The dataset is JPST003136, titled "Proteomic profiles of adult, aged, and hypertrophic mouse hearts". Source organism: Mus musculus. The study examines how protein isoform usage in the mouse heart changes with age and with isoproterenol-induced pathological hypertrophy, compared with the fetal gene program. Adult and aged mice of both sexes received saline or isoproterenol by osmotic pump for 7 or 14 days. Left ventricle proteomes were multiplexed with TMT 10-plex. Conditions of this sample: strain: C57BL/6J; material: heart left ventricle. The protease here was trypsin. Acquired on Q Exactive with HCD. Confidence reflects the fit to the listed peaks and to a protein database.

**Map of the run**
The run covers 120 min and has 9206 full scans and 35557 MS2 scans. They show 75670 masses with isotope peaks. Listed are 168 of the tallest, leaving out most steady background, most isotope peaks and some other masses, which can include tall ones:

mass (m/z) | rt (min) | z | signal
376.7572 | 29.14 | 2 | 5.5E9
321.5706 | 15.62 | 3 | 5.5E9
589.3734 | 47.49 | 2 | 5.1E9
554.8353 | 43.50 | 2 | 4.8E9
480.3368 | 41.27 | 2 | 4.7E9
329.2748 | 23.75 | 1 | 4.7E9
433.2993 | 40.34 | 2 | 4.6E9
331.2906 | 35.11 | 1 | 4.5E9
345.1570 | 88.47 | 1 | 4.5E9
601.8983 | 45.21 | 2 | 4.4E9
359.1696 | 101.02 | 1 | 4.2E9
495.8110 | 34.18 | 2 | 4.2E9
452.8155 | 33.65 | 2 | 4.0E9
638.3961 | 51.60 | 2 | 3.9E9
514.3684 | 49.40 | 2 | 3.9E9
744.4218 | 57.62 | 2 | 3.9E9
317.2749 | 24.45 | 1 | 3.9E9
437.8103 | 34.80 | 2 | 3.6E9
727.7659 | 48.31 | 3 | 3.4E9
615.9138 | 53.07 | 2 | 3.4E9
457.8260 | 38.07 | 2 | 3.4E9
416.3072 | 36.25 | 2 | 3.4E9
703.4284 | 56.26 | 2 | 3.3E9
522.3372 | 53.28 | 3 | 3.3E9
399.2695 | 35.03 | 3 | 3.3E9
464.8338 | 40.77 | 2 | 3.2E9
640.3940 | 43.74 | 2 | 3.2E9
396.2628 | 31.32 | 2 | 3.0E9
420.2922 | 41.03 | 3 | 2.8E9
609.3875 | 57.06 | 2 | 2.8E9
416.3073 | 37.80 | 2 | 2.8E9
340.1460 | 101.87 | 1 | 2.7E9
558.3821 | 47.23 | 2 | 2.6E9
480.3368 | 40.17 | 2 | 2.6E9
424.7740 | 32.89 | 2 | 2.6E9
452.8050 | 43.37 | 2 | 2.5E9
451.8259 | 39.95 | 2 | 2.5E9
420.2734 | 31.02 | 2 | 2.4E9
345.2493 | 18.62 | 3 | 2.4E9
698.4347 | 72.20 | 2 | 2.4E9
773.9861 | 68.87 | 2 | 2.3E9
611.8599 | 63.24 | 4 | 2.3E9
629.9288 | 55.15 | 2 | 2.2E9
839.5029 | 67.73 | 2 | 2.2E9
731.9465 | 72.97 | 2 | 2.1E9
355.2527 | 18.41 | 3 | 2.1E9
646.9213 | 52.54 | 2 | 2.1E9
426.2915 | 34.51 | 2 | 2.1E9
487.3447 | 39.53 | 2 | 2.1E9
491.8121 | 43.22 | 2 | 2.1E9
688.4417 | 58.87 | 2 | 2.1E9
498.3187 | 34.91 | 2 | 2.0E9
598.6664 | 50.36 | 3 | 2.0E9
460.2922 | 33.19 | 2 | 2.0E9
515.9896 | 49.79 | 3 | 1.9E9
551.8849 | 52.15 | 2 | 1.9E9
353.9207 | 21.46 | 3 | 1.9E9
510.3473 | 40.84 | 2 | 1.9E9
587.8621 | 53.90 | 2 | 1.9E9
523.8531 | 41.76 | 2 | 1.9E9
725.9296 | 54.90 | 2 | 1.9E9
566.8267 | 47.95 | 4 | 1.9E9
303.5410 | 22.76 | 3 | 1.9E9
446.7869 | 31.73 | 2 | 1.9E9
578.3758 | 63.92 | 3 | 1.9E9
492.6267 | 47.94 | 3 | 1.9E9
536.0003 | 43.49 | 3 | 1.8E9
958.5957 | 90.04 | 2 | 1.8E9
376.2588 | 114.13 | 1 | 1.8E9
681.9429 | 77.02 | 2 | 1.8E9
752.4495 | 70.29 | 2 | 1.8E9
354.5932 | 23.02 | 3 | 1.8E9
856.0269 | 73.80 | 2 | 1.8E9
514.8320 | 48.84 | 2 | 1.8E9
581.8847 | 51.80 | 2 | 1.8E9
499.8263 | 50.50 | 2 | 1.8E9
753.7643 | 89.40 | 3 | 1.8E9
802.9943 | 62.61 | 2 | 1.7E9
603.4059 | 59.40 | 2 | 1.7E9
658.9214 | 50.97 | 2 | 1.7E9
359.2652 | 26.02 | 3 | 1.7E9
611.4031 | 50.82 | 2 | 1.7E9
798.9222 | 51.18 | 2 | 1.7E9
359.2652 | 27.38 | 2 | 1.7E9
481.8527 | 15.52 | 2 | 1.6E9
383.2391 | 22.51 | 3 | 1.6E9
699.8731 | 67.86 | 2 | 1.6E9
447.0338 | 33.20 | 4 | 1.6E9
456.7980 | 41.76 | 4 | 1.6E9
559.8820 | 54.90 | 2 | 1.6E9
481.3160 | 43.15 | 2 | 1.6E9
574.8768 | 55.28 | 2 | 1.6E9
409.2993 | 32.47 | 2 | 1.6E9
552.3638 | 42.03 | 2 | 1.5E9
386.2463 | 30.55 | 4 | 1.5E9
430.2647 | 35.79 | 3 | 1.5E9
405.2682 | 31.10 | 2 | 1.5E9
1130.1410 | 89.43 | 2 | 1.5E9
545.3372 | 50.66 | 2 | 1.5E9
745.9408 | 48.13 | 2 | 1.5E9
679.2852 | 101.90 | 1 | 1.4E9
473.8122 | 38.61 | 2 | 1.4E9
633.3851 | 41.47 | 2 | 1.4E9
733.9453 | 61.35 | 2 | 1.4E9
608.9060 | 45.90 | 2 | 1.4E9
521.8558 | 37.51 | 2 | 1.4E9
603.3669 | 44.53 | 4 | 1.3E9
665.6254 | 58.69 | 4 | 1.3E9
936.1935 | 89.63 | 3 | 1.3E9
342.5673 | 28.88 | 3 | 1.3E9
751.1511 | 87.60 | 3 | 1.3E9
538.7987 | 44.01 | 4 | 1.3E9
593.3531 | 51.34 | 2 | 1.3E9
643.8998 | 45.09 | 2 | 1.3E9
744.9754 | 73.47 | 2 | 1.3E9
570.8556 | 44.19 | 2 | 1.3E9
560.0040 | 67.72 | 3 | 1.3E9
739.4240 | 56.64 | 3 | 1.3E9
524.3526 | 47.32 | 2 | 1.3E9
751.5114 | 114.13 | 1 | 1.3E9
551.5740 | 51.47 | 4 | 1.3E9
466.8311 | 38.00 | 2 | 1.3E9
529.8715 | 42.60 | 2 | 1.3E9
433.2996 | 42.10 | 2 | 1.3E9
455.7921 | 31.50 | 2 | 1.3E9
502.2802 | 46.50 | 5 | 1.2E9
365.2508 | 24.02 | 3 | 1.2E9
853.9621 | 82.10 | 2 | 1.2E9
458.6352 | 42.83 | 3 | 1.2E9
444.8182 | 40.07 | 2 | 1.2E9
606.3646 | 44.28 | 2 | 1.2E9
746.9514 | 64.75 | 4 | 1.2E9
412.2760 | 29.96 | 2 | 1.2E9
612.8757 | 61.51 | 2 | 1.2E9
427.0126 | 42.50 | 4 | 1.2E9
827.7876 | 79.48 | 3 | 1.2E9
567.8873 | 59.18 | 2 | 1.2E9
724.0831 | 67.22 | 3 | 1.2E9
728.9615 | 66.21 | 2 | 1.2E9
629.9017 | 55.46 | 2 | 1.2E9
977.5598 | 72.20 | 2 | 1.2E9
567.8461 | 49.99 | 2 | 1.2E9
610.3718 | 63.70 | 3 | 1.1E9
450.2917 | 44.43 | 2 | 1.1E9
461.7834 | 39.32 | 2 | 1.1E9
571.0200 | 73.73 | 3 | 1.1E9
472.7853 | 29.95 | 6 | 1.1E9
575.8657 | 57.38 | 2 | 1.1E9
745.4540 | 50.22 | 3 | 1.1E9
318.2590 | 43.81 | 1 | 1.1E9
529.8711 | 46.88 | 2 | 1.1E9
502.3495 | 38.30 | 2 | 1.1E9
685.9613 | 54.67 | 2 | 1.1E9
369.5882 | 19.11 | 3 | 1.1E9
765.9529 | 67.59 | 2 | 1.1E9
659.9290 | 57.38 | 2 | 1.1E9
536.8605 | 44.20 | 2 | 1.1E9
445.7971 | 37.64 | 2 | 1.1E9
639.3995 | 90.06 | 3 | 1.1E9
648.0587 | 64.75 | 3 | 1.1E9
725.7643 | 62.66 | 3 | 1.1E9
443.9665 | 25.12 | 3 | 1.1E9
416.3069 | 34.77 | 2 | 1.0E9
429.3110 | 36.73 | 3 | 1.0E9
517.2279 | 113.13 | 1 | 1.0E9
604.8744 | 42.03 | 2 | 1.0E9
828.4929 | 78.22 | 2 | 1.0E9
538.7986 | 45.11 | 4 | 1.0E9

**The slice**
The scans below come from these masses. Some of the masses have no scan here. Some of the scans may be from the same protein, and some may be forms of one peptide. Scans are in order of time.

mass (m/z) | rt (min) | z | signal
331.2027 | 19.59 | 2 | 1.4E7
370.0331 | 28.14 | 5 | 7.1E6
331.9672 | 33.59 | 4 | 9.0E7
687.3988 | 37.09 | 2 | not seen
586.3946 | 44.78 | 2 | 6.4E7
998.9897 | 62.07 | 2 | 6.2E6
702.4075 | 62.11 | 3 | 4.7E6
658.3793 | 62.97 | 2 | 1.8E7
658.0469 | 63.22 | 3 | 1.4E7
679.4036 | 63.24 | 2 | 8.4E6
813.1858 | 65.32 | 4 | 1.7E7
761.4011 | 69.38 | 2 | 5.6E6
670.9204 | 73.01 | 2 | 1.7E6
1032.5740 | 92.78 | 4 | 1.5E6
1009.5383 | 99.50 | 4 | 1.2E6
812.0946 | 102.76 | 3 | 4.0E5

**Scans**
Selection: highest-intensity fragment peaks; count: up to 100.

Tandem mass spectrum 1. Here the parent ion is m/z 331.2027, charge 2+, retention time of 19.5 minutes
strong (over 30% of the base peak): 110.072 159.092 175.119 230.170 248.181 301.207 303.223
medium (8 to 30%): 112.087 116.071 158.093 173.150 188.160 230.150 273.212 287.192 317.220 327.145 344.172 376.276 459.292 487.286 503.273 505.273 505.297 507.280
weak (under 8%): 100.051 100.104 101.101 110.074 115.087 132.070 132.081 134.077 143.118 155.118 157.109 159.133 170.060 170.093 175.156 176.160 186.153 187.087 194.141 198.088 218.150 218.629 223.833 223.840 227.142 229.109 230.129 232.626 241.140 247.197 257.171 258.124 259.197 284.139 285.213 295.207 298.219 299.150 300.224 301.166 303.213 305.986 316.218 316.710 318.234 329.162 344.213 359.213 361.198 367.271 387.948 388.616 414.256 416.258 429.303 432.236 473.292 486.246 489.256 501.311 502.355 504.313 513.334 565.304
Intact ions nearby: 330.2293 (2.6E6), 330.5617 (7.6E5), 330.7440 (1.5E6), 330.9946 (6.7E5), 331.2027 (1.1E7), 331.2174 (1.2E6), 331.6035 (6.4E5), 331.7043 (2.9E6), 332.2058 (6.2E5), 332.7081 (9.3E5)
Possible identities: no peptide assigned

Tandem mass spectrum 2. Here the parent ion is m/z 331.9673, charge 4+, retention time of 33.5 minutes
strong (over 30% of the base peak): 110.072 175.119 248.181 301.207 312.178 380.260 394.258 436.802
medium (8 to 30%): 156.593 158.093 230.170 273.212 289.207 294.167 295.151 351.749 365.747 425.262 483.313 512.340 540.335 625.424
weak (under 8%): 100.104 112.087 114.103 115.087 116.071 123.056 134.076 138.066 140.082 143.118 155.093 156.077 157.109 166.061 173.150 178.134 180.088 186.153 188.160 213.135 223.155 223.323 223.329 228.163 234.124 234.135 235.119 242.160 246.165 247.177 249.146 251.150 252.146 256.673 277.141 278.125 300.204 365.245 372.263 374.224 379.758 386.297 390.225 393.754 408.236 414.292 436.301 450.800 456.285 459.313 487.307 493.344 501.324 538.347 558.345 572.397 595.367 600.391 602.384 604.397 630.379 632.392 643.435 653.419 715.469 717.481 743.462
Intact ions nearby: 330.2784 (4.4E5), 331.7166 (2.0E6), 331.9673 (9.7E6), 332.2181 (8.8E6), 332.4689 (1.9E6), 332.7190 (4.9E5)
Possible identities:
#1 [TMT6plex]-AK[TMT6plex]EILHR: 0.60
Identified fragments: {"110.072": "imm. H", "112.087": "imm. R-NH3", "156.593": "y2^2", "157.109": "y1-H2O", "158.093": "y1-NH3", "175.119": "y1", "213.135": "y3^2", "230.170": "tag ion", "273.212": "a1", "294.167": "y2-H2O", "295.151": "y2-NH3", "301.207": "b1", "312.178": "y2", "394.258": "b3^2", "408.236": "y3-NH3", "425.262": "y3", "450.800": "b4^2", "538.347": "y4", "600.391": "int. K[TMT6plex]EI"}

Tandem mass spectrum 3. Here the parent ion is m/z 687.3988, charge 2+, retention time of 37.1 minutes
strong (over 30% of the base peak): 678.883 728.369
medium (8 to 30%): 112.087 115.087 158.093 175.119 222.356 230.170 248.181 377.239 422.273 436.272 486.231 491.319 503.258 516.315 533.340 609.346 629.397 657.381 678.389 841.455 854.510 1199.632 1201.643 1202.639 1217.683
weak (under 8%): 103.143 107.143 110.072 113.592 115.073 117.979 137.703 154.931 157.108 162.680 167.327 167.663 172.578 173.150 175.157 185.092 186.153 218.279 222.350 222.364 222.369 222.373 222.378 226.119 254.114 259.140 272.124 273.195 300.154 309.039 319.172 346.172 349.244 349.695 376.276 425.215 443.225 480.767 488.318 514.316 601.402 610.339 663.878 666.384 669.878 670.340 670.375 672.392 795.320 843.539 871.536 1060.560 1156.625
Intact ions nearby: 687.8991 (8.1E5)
Possible identities:
#1 [TMT6plex]-FRLPQPSSGR: 0.98
Protein: NADH dehydrogenase (Ubiquinone) flavoprotein 3 (Ndufv3, Q91WP8)
Identified fragments: {"112.087": "imm. R-NH3", "157.108": "y1-H2O", "158.093": "y1-NH3", "175.119": "y1", "185.092": "int. PS", "226.119": "int. PQ", "230.170": "tag ion", "254.114": "int. PSS-H2O", "272.124": "int. PSS", "319.172": "y3", "349.244": "a1", "377.239": "b1", "436.272": "b5^2", "486.231": "y5-NH3", "503.258": "y5", "516.315": "b2-NH3", "533.340": "b2", "629.397": "b3-NH3", "678.389": "precursor-H2O^2", "678.883": "precursor-NH3^2", "728.369": "y7", "841.455": "y8", "843.539": "a5", "854.510": "b5-NH3", "871.536": "b5"}

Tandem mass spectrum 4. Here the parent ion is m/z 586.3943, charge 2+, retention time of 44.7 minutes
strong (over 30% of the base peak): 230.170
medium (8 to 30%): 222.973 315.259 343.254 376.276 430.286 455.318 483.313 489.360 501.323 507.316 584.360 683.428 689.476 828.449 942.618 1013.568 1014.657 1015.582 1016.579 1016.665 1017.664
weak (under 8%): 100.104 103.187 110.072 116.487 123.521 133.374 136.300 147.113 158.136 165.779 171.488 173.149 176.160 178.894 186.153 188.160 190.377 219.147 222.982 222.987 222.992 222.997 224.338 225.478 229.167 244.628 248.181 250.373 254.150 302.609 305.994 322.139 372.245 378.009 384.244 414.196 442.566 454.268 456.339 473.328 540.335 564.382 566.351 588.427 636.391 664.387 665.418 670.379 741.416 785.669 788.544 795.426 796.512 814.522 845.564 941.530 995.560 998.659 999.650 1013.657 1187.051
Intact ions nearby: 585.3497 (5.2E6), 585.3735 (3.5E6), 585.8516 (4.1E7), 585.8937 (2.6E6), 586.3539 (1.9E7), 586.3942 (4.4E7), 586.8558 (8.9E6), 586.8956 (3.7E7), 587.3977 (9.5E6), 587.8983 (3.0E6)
Possible identities:
#1 [TMT6plex]-PGVTVLK[TMT6plex]: 0.99
Protein: Myosin-binding protein C, cardiac-type (Mybpc3, Q3UIK0)
Identified fragments: {"230.170": "tag ion", "376.276": "y1", "384.244": "b2", "455.318": "a3", "483.313": "b3", "489.360": "y2", "566.351": "b4-H2O", "584.360": "b4", "588.427": "y3", "665.418": "b5-H2O", "683.428": "b5", "689.476": "y4", "788.544": "y5", "796.512": "b6", "845.564": "y6"}

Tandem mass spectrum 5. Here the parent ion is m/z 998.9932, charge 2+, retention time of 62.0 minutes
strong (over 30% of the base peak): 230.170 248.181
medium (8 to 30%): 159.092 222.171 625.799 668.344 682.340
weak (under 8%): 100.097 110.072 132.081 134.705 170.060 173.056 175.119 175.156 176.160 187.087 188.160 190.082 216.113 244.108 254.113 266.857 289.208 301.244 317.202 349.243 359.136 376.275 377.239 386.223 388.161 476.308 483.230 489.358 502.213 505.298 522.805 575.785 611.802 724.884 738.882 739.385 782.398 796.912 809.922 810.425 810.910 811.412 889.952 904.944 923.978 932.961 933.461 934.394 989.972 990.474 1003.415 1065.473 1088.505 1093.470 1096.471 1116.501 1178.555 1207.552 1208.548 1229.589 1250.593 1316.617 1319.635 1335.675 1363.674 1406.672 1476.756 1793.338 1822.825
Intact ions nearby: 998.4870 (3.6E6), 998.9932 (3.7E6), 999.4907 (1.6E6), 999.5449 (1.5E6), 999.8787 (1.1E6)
Possible identities: none found

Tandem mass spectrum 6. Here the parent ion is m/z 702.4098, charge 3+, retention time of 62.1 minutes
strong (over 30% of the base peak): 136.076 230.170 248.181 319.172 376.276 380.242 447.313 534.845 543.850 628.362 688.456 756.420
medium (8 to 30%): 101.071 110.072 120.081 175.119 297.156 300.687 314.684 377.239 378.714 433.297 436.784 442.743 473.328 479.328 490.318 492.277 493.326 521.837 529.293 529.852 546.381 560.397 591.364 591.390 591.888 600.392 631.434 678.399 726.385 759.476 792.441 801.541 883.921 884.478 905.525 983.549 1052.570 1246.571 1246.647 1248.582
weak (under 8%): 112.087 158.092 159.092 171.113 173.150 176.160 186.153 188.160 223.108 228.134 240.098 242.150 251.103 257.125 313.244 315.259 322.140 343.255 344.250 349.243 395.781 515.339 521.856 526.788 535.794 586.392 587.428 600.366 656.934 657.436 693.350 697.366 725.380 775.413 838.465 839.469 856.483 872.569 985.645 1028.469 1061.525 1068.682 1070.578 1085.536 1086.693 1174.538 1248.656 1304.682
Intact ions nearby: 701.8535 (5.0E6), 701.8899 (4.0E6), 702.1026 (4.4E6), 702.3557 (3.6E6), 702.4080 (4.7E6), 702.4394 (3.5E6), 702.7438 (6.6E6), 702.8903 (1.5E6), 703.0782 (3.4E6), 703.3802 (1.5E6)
Possible identities:
#1 [TMT6plex]-GQNVQQVSYAIGALAK[TMT6plex]: 0.99
Protein: Myosin-7 (Myh7, Q91Z83)
Identified fragments: {"101.071": "imm. Q", "136.076": "imm. Y", "230.170": "tag ion", "242.150": "int. AIG", "322.140": "int. SYA", "376.276": "y1", "447.313": "y2", "529.293": "b3", "560.397": "y3", "600.366": "a4", "628.362": "b4", "631.434": "y4", "688.456": "y5", "756.420": "b5", "801.541": "y6", "856.483": "a6", "872.569": "y7", "884.478": "b6", "983.549": "b7", "1052.570": "b8-H2O", "1070.578": "b8", "1304.682": "b10"}
Probably mixed in: [TMT6plex]-K[TMT6plex]GDILTLLNSTNK[TMT6plex], charge 3, m/z 702.10; its peaks: y2 490.318, y3 591.364, y4 678.399, b3 759.476, y5 792.441, y6 905.525, b5 985.645, b6 1086.693

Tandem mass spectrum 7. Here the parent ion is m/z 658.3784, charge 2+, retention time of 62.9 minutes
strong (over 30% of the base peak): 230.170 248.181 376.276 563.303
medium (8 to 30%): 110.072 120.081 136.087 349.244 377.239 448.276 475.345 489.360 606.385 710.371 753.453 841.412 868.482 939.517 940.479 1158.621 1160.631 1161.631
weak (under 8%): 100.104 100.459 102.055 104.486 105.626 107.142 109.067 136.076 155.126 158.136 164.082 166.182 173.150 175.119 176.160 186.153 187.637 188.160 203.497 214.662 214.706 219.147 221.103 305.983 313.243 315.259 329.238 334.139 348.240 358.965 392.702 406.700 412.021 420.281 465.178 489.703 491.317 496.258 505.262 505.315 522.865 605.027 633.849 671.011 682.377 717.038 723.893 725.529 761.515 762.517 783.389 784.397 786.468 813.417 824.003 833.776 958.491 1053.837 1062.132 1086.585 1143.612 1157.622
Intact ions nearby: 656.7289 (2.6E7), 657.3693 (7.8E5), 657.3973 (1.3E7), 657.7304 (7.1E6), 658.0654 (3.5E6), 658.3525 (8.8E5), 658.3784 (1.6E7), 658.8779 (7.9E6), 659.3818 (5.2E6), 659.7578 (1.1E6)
Possible identities:
#1 [TMT6plex]-FADFMVK[TMT6plex]: 0.99
Protein: Glycine--tRNA ligase (Gars1, Q9CZD3)
Identified fragments: {"120.081": "imm. F", "230.170": "tag ion", "334.139": "int. ADF", "349.244": "a1", "376.276": "y1", "377.239": "b1", "420.281": "a2", "448.276": "b2", "465.178": "int. ADFM", "475.345": "y2", "563.303": "b3", "606.385": "y3", "682.377": "a4", "710.371": "b4", "753.453": "y4", "813.417": "a5", "841.412": "b5", "868.482": "y5", "939.517": "y6", "940.479": "b6"}

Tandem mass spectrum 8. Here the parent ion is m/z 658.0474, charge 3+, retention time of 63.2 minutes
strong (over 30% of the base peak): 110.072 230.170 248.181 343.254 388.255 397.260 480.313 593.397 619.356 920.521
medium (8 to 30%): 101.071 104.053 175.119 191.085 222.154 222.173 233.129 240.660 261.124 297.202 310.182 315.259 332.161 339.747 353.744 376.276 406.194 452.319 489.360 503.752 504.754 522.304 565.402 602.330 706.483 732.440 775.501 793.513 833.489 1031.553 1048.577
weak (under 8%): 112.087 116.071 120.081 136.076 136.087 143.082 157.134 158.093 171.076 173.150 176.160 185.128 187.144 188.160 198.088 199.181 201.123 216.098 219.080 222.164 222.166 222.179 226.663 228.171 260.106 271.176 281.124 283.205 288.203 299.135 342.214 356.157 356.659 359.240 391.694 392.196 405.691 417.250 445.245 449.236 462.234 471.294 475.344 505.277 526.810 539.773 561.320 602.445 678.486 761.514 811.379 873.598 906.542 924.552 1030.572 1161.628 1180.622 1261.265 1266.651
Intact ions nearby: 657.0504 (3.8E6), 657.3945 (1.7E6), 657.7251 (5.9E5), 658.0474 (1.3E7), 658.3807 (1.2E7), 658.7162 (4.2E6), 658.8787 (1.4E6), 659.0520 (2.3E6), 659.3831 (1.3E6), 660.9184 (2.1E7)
Possible identities:
#1 [TMT6plex]-IHLISMQSTIPYALR: 0.99
Protein: Fibrinogen gamma chain (Fgg, Q8VCM7)
Identified fragments: {"101.071": "imm. Q", "104.053": "imm. M", "110.072": "imm. H", "112.087": "imm. R-NH3", "136.076": "imm. Y", "157.134": "int. AL-CO", "158.093": "y1-NH3", "175.119": "y1", "185.128": "int. AL", "191.085": "int. SM-CO", "198.088": "int. QS-H2O", "201.123": "int. IS", "216.098": "int. QS", "219.080": "int. SM", "230.170": "tag ion", "233.129": "int. PY-CO", "240.660": "b2^2", "260.106": "int. MQ", "261.124": "int. PY", "271.176": "y2-NH3", "288.203": "y2", "297.202": "b3^2", "310.182": "y5^2", "315.259": "a1", "332.161": "int. PYA", "342.214": "y3-NH3", "343.254": "b1", "353.744": "b4^2", "359.240": "y3", "388.255": "b5-H2O^2", "397.260": "b5^2", "417.250": "y7^2", "445.245": "int. LISM", "452.319": "a2", "480.313": "b2", "505.277": "y4-NH3", "522.304": "y4", "526.810": "b7^2", "561.320": "b8-H2O^2", "565.402": "a3", "593.397": "b3", "602.330": "y5-NH3", "619.356": "y5", "678.486": "a4", "706.483": "b4", "732.440": "y6", "775.501": "b5-H2O", "793.513": "b5", "833.489": "y7", "906.542": "b6-H2O", "920.521": "y8", "924.552": "b6", "1030.572": "y9-H2O", "1031.553": "y9-NH3", "1048.577": "y9", "1266.651": "y11"}

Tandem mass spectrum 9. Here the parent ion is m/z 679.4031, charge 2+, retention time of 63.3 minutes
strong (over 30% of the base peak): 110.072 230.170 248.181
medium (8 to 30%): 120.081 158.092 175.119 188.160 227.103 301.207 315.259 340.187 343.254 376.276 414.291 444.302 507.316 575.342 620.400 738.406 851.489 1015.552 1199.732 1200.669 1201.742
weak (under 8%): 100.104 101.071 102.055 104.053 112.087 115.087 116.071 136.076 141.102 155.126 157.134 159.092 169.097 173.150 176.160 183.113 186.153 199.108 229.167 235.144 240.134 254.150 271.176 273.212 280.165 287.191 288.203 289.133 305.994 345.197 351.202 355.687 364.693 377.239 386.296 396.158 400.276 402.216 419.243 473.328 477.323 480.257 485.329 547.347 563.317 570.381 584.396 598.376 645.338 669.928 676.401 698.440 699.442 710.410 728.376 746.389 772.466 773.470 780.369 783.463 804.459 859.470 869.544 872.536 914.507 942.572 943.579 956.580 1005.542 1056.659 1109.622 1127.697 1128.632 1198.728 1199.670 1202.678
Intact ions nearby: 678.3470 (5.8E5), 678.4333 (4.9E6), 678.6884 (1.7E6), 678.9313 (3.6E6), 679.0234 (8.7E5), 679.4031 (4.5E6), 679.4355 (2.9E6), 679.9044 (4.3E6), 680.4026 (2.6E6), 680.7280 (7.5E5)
Possible identities:
#1 [TMT6plex]-ITMYLMK[TMT6plex]: 0.99
Protein: Sulfide:quinone oxidoreductase, mitochondrial (Sqor, Q9R112)
Identified fragments: {"104.053": "imm. M", "136.076": "imm. Y", "230.170": "tag ion", "315.259": "a1", "343.254": "b1", "376.276": "y1", "444.302": "b2", "507.316": "y2", "547.347": "a3", "575.342": "b3", "620.400": "y3", "710.410": "a4", "738.406": "b4", "783.463": "y4", "851.489": "b5", "914.507": "y5", "1015.552": "y6"}
Probably mixed in: [TMT6plex]-ALAVGGLGSIIR, charge 2, m/z 678.43; its peaks: y1 175.119, y2 288.203, b2 414.291, b3 485.329, b4 584.396, b6 698.440, y8 772.466, y10 942.572

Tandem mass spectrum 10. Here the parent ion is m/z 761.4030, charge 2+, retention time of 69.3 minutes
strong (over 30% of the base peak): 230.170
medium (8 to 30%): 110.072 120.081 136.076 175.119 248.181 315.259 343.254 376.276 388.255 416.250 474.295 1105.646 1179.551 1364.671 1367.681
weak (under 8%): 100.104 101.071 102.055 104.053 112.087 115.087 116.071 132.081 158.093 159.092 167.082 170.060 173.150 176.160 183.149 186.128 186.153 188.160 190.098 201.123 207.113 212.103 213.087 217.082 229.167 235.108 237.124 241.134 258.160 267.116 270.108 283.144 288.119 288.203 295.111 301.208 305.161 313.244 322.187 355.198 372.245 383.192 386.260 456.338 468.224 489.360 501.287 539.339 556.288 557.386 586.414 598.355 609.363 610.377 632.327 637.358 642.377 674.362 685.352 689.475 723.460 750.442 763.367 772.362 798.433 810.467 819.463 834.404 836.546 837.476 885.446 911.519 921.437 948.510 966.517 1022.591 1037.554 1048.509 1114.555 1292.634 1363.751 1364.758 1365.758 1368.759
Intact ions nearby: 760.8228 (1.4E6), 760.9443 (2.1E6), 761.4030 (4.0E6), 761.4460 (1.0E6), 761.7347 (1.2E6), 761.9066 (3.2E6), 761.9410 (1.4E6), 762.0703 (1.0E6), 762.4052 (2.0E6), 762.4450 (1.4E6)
Possible identities:
#1 [TMT6plex]-IMYLSEAYFR: 0.99
Protein: Sulfide:quinone oxidoreductase, mitochondrial (Sqor, Q9R112)
Identified fragments: {"102.055": "imm. E", "104.053": "imm. M", "112.087": "imm. R-NH3", "120.081": "imm. F", "136.076": "imm. Y", "158.093": "y1-NH3", "175.119": "y1", "230.170": "tag ion", "270.108": "int. SEA-H2O", "288.119": "int. SEA", "305.161": "y2-NH3", "315.259": "a1", "322.187": "y2", "343.254": "b1", "468.224": "y3-NH3", "474.295": "b2", "556.288": "y4", "609.363": "a3", "637.358": "b3", "750.442": "b4", "772.362": "y6", "819.463": "b5-H2O", "837.476": "b5", "885.446": "y7", "948.510": "b6-H2O", "966.517": "b6", "1037.554": "b7", "1048.509": "y8", "1179.551": "y9"}
Probably mixed in: [TMT6plex]-WPGDILAYK[TMT6plex], charge 2, m/z 760.94; its peaks: y1 376.276, y2 539.339, y3 610.377, b4 685.352, y4 723.460, b5 798.433, y5 836.546, b6 911.519, y8 1105.646

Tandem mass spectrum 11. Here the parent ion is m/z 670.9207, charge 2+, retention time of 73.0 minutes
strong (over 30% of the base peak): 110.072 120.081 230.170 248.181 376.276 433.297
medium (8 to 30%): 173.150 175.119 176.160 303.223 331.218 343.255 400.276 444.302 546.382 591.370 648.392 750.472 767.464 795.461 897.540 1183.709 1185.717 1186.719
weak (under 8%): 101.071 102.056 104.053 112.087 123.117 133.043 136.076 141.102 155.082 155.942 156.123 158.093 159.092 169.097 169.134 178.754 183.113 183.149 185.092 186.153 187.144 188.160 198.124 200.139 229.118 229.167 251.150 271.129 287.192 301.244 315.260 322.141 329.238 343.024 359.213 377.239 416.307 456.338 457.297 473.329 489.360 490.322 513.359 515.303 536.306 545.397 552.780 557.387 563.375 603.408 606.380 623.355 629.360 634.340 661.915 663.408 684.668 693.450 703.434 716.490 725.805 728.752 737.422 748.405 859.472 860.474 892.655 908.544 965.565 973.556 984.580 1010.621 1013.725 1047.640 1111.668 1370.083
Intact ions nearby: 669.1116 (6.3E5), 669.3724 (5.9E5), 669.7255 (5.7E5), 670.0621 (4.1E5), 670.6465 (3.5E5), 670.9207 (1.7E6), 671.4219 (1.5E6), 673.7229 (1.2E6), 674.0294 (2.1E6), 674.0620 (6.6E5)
Possible identities:
#1 [TMT6plex]-TLFGFLGK[TMT6plex]: 0.99
Protein: Serine and arginine-rich splicing factor 11 (Srsf11, E9Q6E5)
Identified fragments: {"120.081": "imm. F", "230.170": "tag ion", "303.223": "a1", "331.218": "b1", "376.276": "y1", "416.307": "a2", "433.297": "y2", "444.302": "b2", "546.382": "y3", "563.375": "a3", "591.370": "b3", "648.392": "b4", "661.915": "precursor-H2O^2", "693.450": "y4", "750.472": "y5", "767.464": "a5", "795.461": "b5", "897.540": "y6", "908.544": "b6", "965.565": "b7", "1010.621": "y7"}

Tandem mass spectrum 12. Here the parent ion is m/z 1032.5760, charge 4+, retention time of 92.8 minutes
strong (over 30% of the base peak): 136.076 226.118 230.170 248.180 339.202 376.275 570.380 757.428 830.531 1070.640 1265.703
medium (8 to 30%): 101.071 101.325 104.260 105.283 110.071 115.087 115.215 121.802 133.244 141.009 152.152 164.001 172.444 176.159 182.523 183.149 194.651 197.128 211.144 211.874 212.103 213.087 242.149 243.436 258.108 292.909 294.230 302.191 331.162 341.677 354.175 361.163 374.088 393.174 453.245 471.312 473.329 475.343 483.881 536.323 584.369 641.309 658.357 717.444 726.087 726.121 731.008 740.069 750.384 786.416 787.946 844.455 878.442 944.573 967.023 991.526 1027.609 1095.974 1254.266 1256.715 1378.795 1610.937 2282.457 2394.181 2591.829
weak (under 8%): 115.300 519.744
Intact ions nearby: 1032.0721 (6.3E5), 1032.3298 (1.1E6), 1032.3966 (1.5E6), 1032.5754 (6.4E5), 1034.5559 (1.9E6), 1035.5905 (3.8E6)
Possible identities:
#1 [TMT6plex]-LQVFLNTYGIQTQTPQQVEPIQIWPQQELVK[TMT6plex] picked at isotope +2: 0.75
Protein: Phosphorylase b kinase regulatory subunit beta (Phkb, Q7TSH2), if the peptide is right
Identified fragments: {"101.071": "imm. Q", "136.076": "imm. Y", "230.170": "tag ion", "331.162": "int. TQT", "339.202": "int. PIQ", "354.175": "int. PQQ", "376.275": "y1", "453.245": "int. PQQV", "471.312": "b2", "475.343": "y2", "570.380": "b3", "717.444": "b4", "830.531": "b5", "944.573": "b6", "1027.609": "b7-H2O", "1070.640": "y7", "1256.715": "y8", "1265.703": "b9", "1378.795": "b10", "1610.937": "y11"}

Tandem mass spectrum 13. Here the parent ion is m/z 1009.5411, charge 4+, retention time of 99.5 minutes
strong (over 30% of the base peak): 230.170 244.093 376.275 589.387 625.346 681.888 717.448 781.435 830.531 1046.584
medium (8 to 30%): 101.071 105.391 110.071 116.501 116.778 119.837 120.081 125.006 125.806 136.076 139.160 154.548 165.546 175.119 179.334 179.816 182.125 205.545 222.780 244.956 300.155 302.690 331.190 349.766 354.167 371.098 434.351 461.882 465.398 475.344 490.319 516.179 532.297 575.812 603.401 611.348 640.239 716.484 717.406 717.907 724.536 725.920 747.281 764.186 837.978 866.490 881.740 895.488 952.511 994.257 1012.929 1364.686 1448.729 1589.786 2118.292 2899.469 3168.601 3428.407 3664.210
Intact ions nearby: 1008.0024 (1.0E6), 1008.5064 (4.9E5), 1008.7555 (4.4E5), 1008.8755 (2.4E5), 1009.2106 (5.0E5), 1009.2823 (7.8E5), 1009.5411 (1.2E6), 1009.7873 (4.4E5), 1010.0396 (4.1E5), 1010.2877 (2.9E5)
Possible identities:
#1 [TMT6plex]-K[TMT6plex]SEMESVLAQLDNYGQQELADLFVNYNVK[TMT6plex] picked at isotope +2: 0.85
Protein: Glycine--tRNA ligase (Gars1, Q9CZD3)
Identified fragments: {"101.071": "imm. Q", "120.081": "imm. F", "136.076": "imm. Y", "230.170": "tag ion", "300.155": "int. LAD", "376.275": "y1", "475.344": "y2", "532.297": "b5^2", "575.812": "b6^2", "589.387": "y3", "625.346": "b7^2", "681.888": "b8^2", "717.406": "b9^2", "717.907": "b9^2+i", "781.435": "b10^2", "837.978": "b11^2", "866.490": "y5", "895.488": "b12^2", "952.511": "b13^2"}

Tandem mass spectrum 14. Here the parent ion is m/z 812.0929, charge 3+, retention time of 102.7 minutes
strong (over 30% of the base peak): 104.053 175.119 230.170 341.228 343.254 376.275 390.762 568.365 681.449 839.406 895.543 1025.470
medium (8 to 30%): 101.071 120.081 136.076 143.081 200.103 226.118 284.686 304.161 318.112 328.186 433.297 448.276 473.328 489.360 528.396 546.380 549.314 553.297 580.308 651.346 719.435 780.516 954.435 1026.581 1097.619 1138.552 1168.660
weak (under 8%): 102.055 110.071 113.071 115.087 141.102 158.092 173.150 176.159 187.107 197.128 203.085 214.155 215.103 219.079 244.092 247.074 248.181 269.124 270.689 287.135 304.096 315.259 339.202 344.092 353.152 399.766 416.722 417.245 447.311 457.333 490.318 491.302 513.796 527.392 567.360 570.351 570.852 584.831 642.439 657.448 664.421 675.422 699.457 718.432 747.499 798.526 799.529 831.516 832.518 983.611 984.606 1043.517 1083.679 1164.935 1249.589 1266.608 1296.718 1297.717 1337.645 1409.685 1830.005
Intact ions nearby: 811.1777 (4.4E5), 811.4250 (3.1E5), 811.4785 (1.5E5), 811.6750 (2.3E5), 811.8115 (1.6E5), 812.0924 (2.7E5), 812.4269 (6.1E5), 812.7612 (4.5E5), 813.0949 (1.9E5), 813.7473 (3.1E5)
Possible identities:
#1 [TMT6plex]-LPQLVDMAAQIADGMAYIER: 0.99
Protein: Tyrosine-protein kinase Yes (Yes1, Q04736)
Identified fragments: {"101.071": "imm. Q", "102.055": "imm. E", "104.053": "imm. M", "115.087": "int. AA-CO", "136.076": "imm. Y", "143.081": "int. AA", "158.092": "y1-NH3", "175.119": "y1", "187.107": "int. VD-CO", "200.103": "int. AQ", "203.085": "int. MA", "215.103": "int. VD", "219.079": "int. DM-CO", "226.118": "int. PQ", "230.170": "tag ion", "244.092": "int. ADG", "247.074": "int. DM", "287.135": "y2-NH3", "304.096": "int. DGM", "304.161": "y2", "315.259": "a1", "318.112": "int. DMA", "328.186": "int. LVD", "339.202": "int. PQL", "343.254": "b1", "417.245": "y3", "553.297": "int. PQLVD", "568.365": "b3", "580.308": "y4", "651.346": "y5", "664.421": "b4-NH3", "681.449": "b4", "780.516": "b5", "839.406": "y7", "895.543": "b6", "954.435": "y8", "1025.470": "y9", "1026.581": "b7", "1097.619": "b8", "1138.552": "y10", "1168.660": "b9", "1249.589": "y11-NH3", "1266.608": "y11", "1296.718": "b10", "1297.717": "b10+i", "1337.645": "y12"}

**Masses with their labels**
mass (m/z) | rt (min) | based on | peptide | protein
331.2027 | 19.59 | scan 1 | unassigned | -
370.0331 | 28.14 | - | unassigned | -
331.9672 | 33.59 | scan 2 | [TMT6plex]-AK[TMT6plex]EILHR (uncertain) | -
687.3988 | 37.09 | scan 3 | [TMT6plex]-FRLPQPSSGR | Ndufv3
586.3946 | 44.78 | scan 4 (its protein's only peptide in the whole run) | [TMT6plex]-PGVTVLK[TMT6plex] | Mybpc3 (rests on one peptide)
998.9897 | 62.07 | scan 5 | unassigned | -
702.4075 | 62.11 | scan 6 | [TMT6plex]-GQNVQQVSYAIGALAK[TMT6plex] | Myh7
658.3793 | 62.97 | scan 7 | [TMT6plex]-FADFMVK[TMT6plex] | Gars1
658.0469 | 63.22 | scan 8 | [TMT6plex]-IHLISMQSTIPYALR | Fgg
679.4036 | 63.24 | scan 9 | [TMT6plex]-ITMYLMK[TMT6plex] | Sqor
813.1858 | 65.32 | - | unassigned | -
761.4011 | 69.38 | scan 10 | [TMT6plex]-IMYLSEAYFR | Sqor
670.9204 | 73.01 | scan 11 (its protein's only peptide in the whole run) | [TMT6plex]-TLFGFLGK[TMT6plex] | Srsf11 (rests on one peptide)
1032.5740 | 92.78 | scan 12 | [TMT6plex]-LQVFLNTYGIQTQTPQQVEPIQIWPQQELVK[TMT6plex] picked at isotope +2 (uncertain) | Phkb, if the peptide is right
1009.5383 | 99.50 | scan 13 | [TMT6plex]-K[TMT6plex]SEMESVLAQLDNYGQQELADLFVNYNVK[TMT6plex] picked at isotope +2 | Gars1
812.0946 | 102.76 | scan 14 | [TMT6plex]-LPQLVDMAAQIADGMAYIER | Yes1

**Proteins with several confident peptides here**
- Scans 7 and 13: 2 peptides of Glycine--tRNA ligase (Gars1, Q9CZD3). These scans cover residues 188-194 and 226-254 of its 729 residues.
- Scans 9 and 10: 2 peptides of Sulfide:quinone oxidoreductase, mitochondrial (Sqor, Q9R112). These scans cover residues 208-217 and 412-418 of its 450 residues.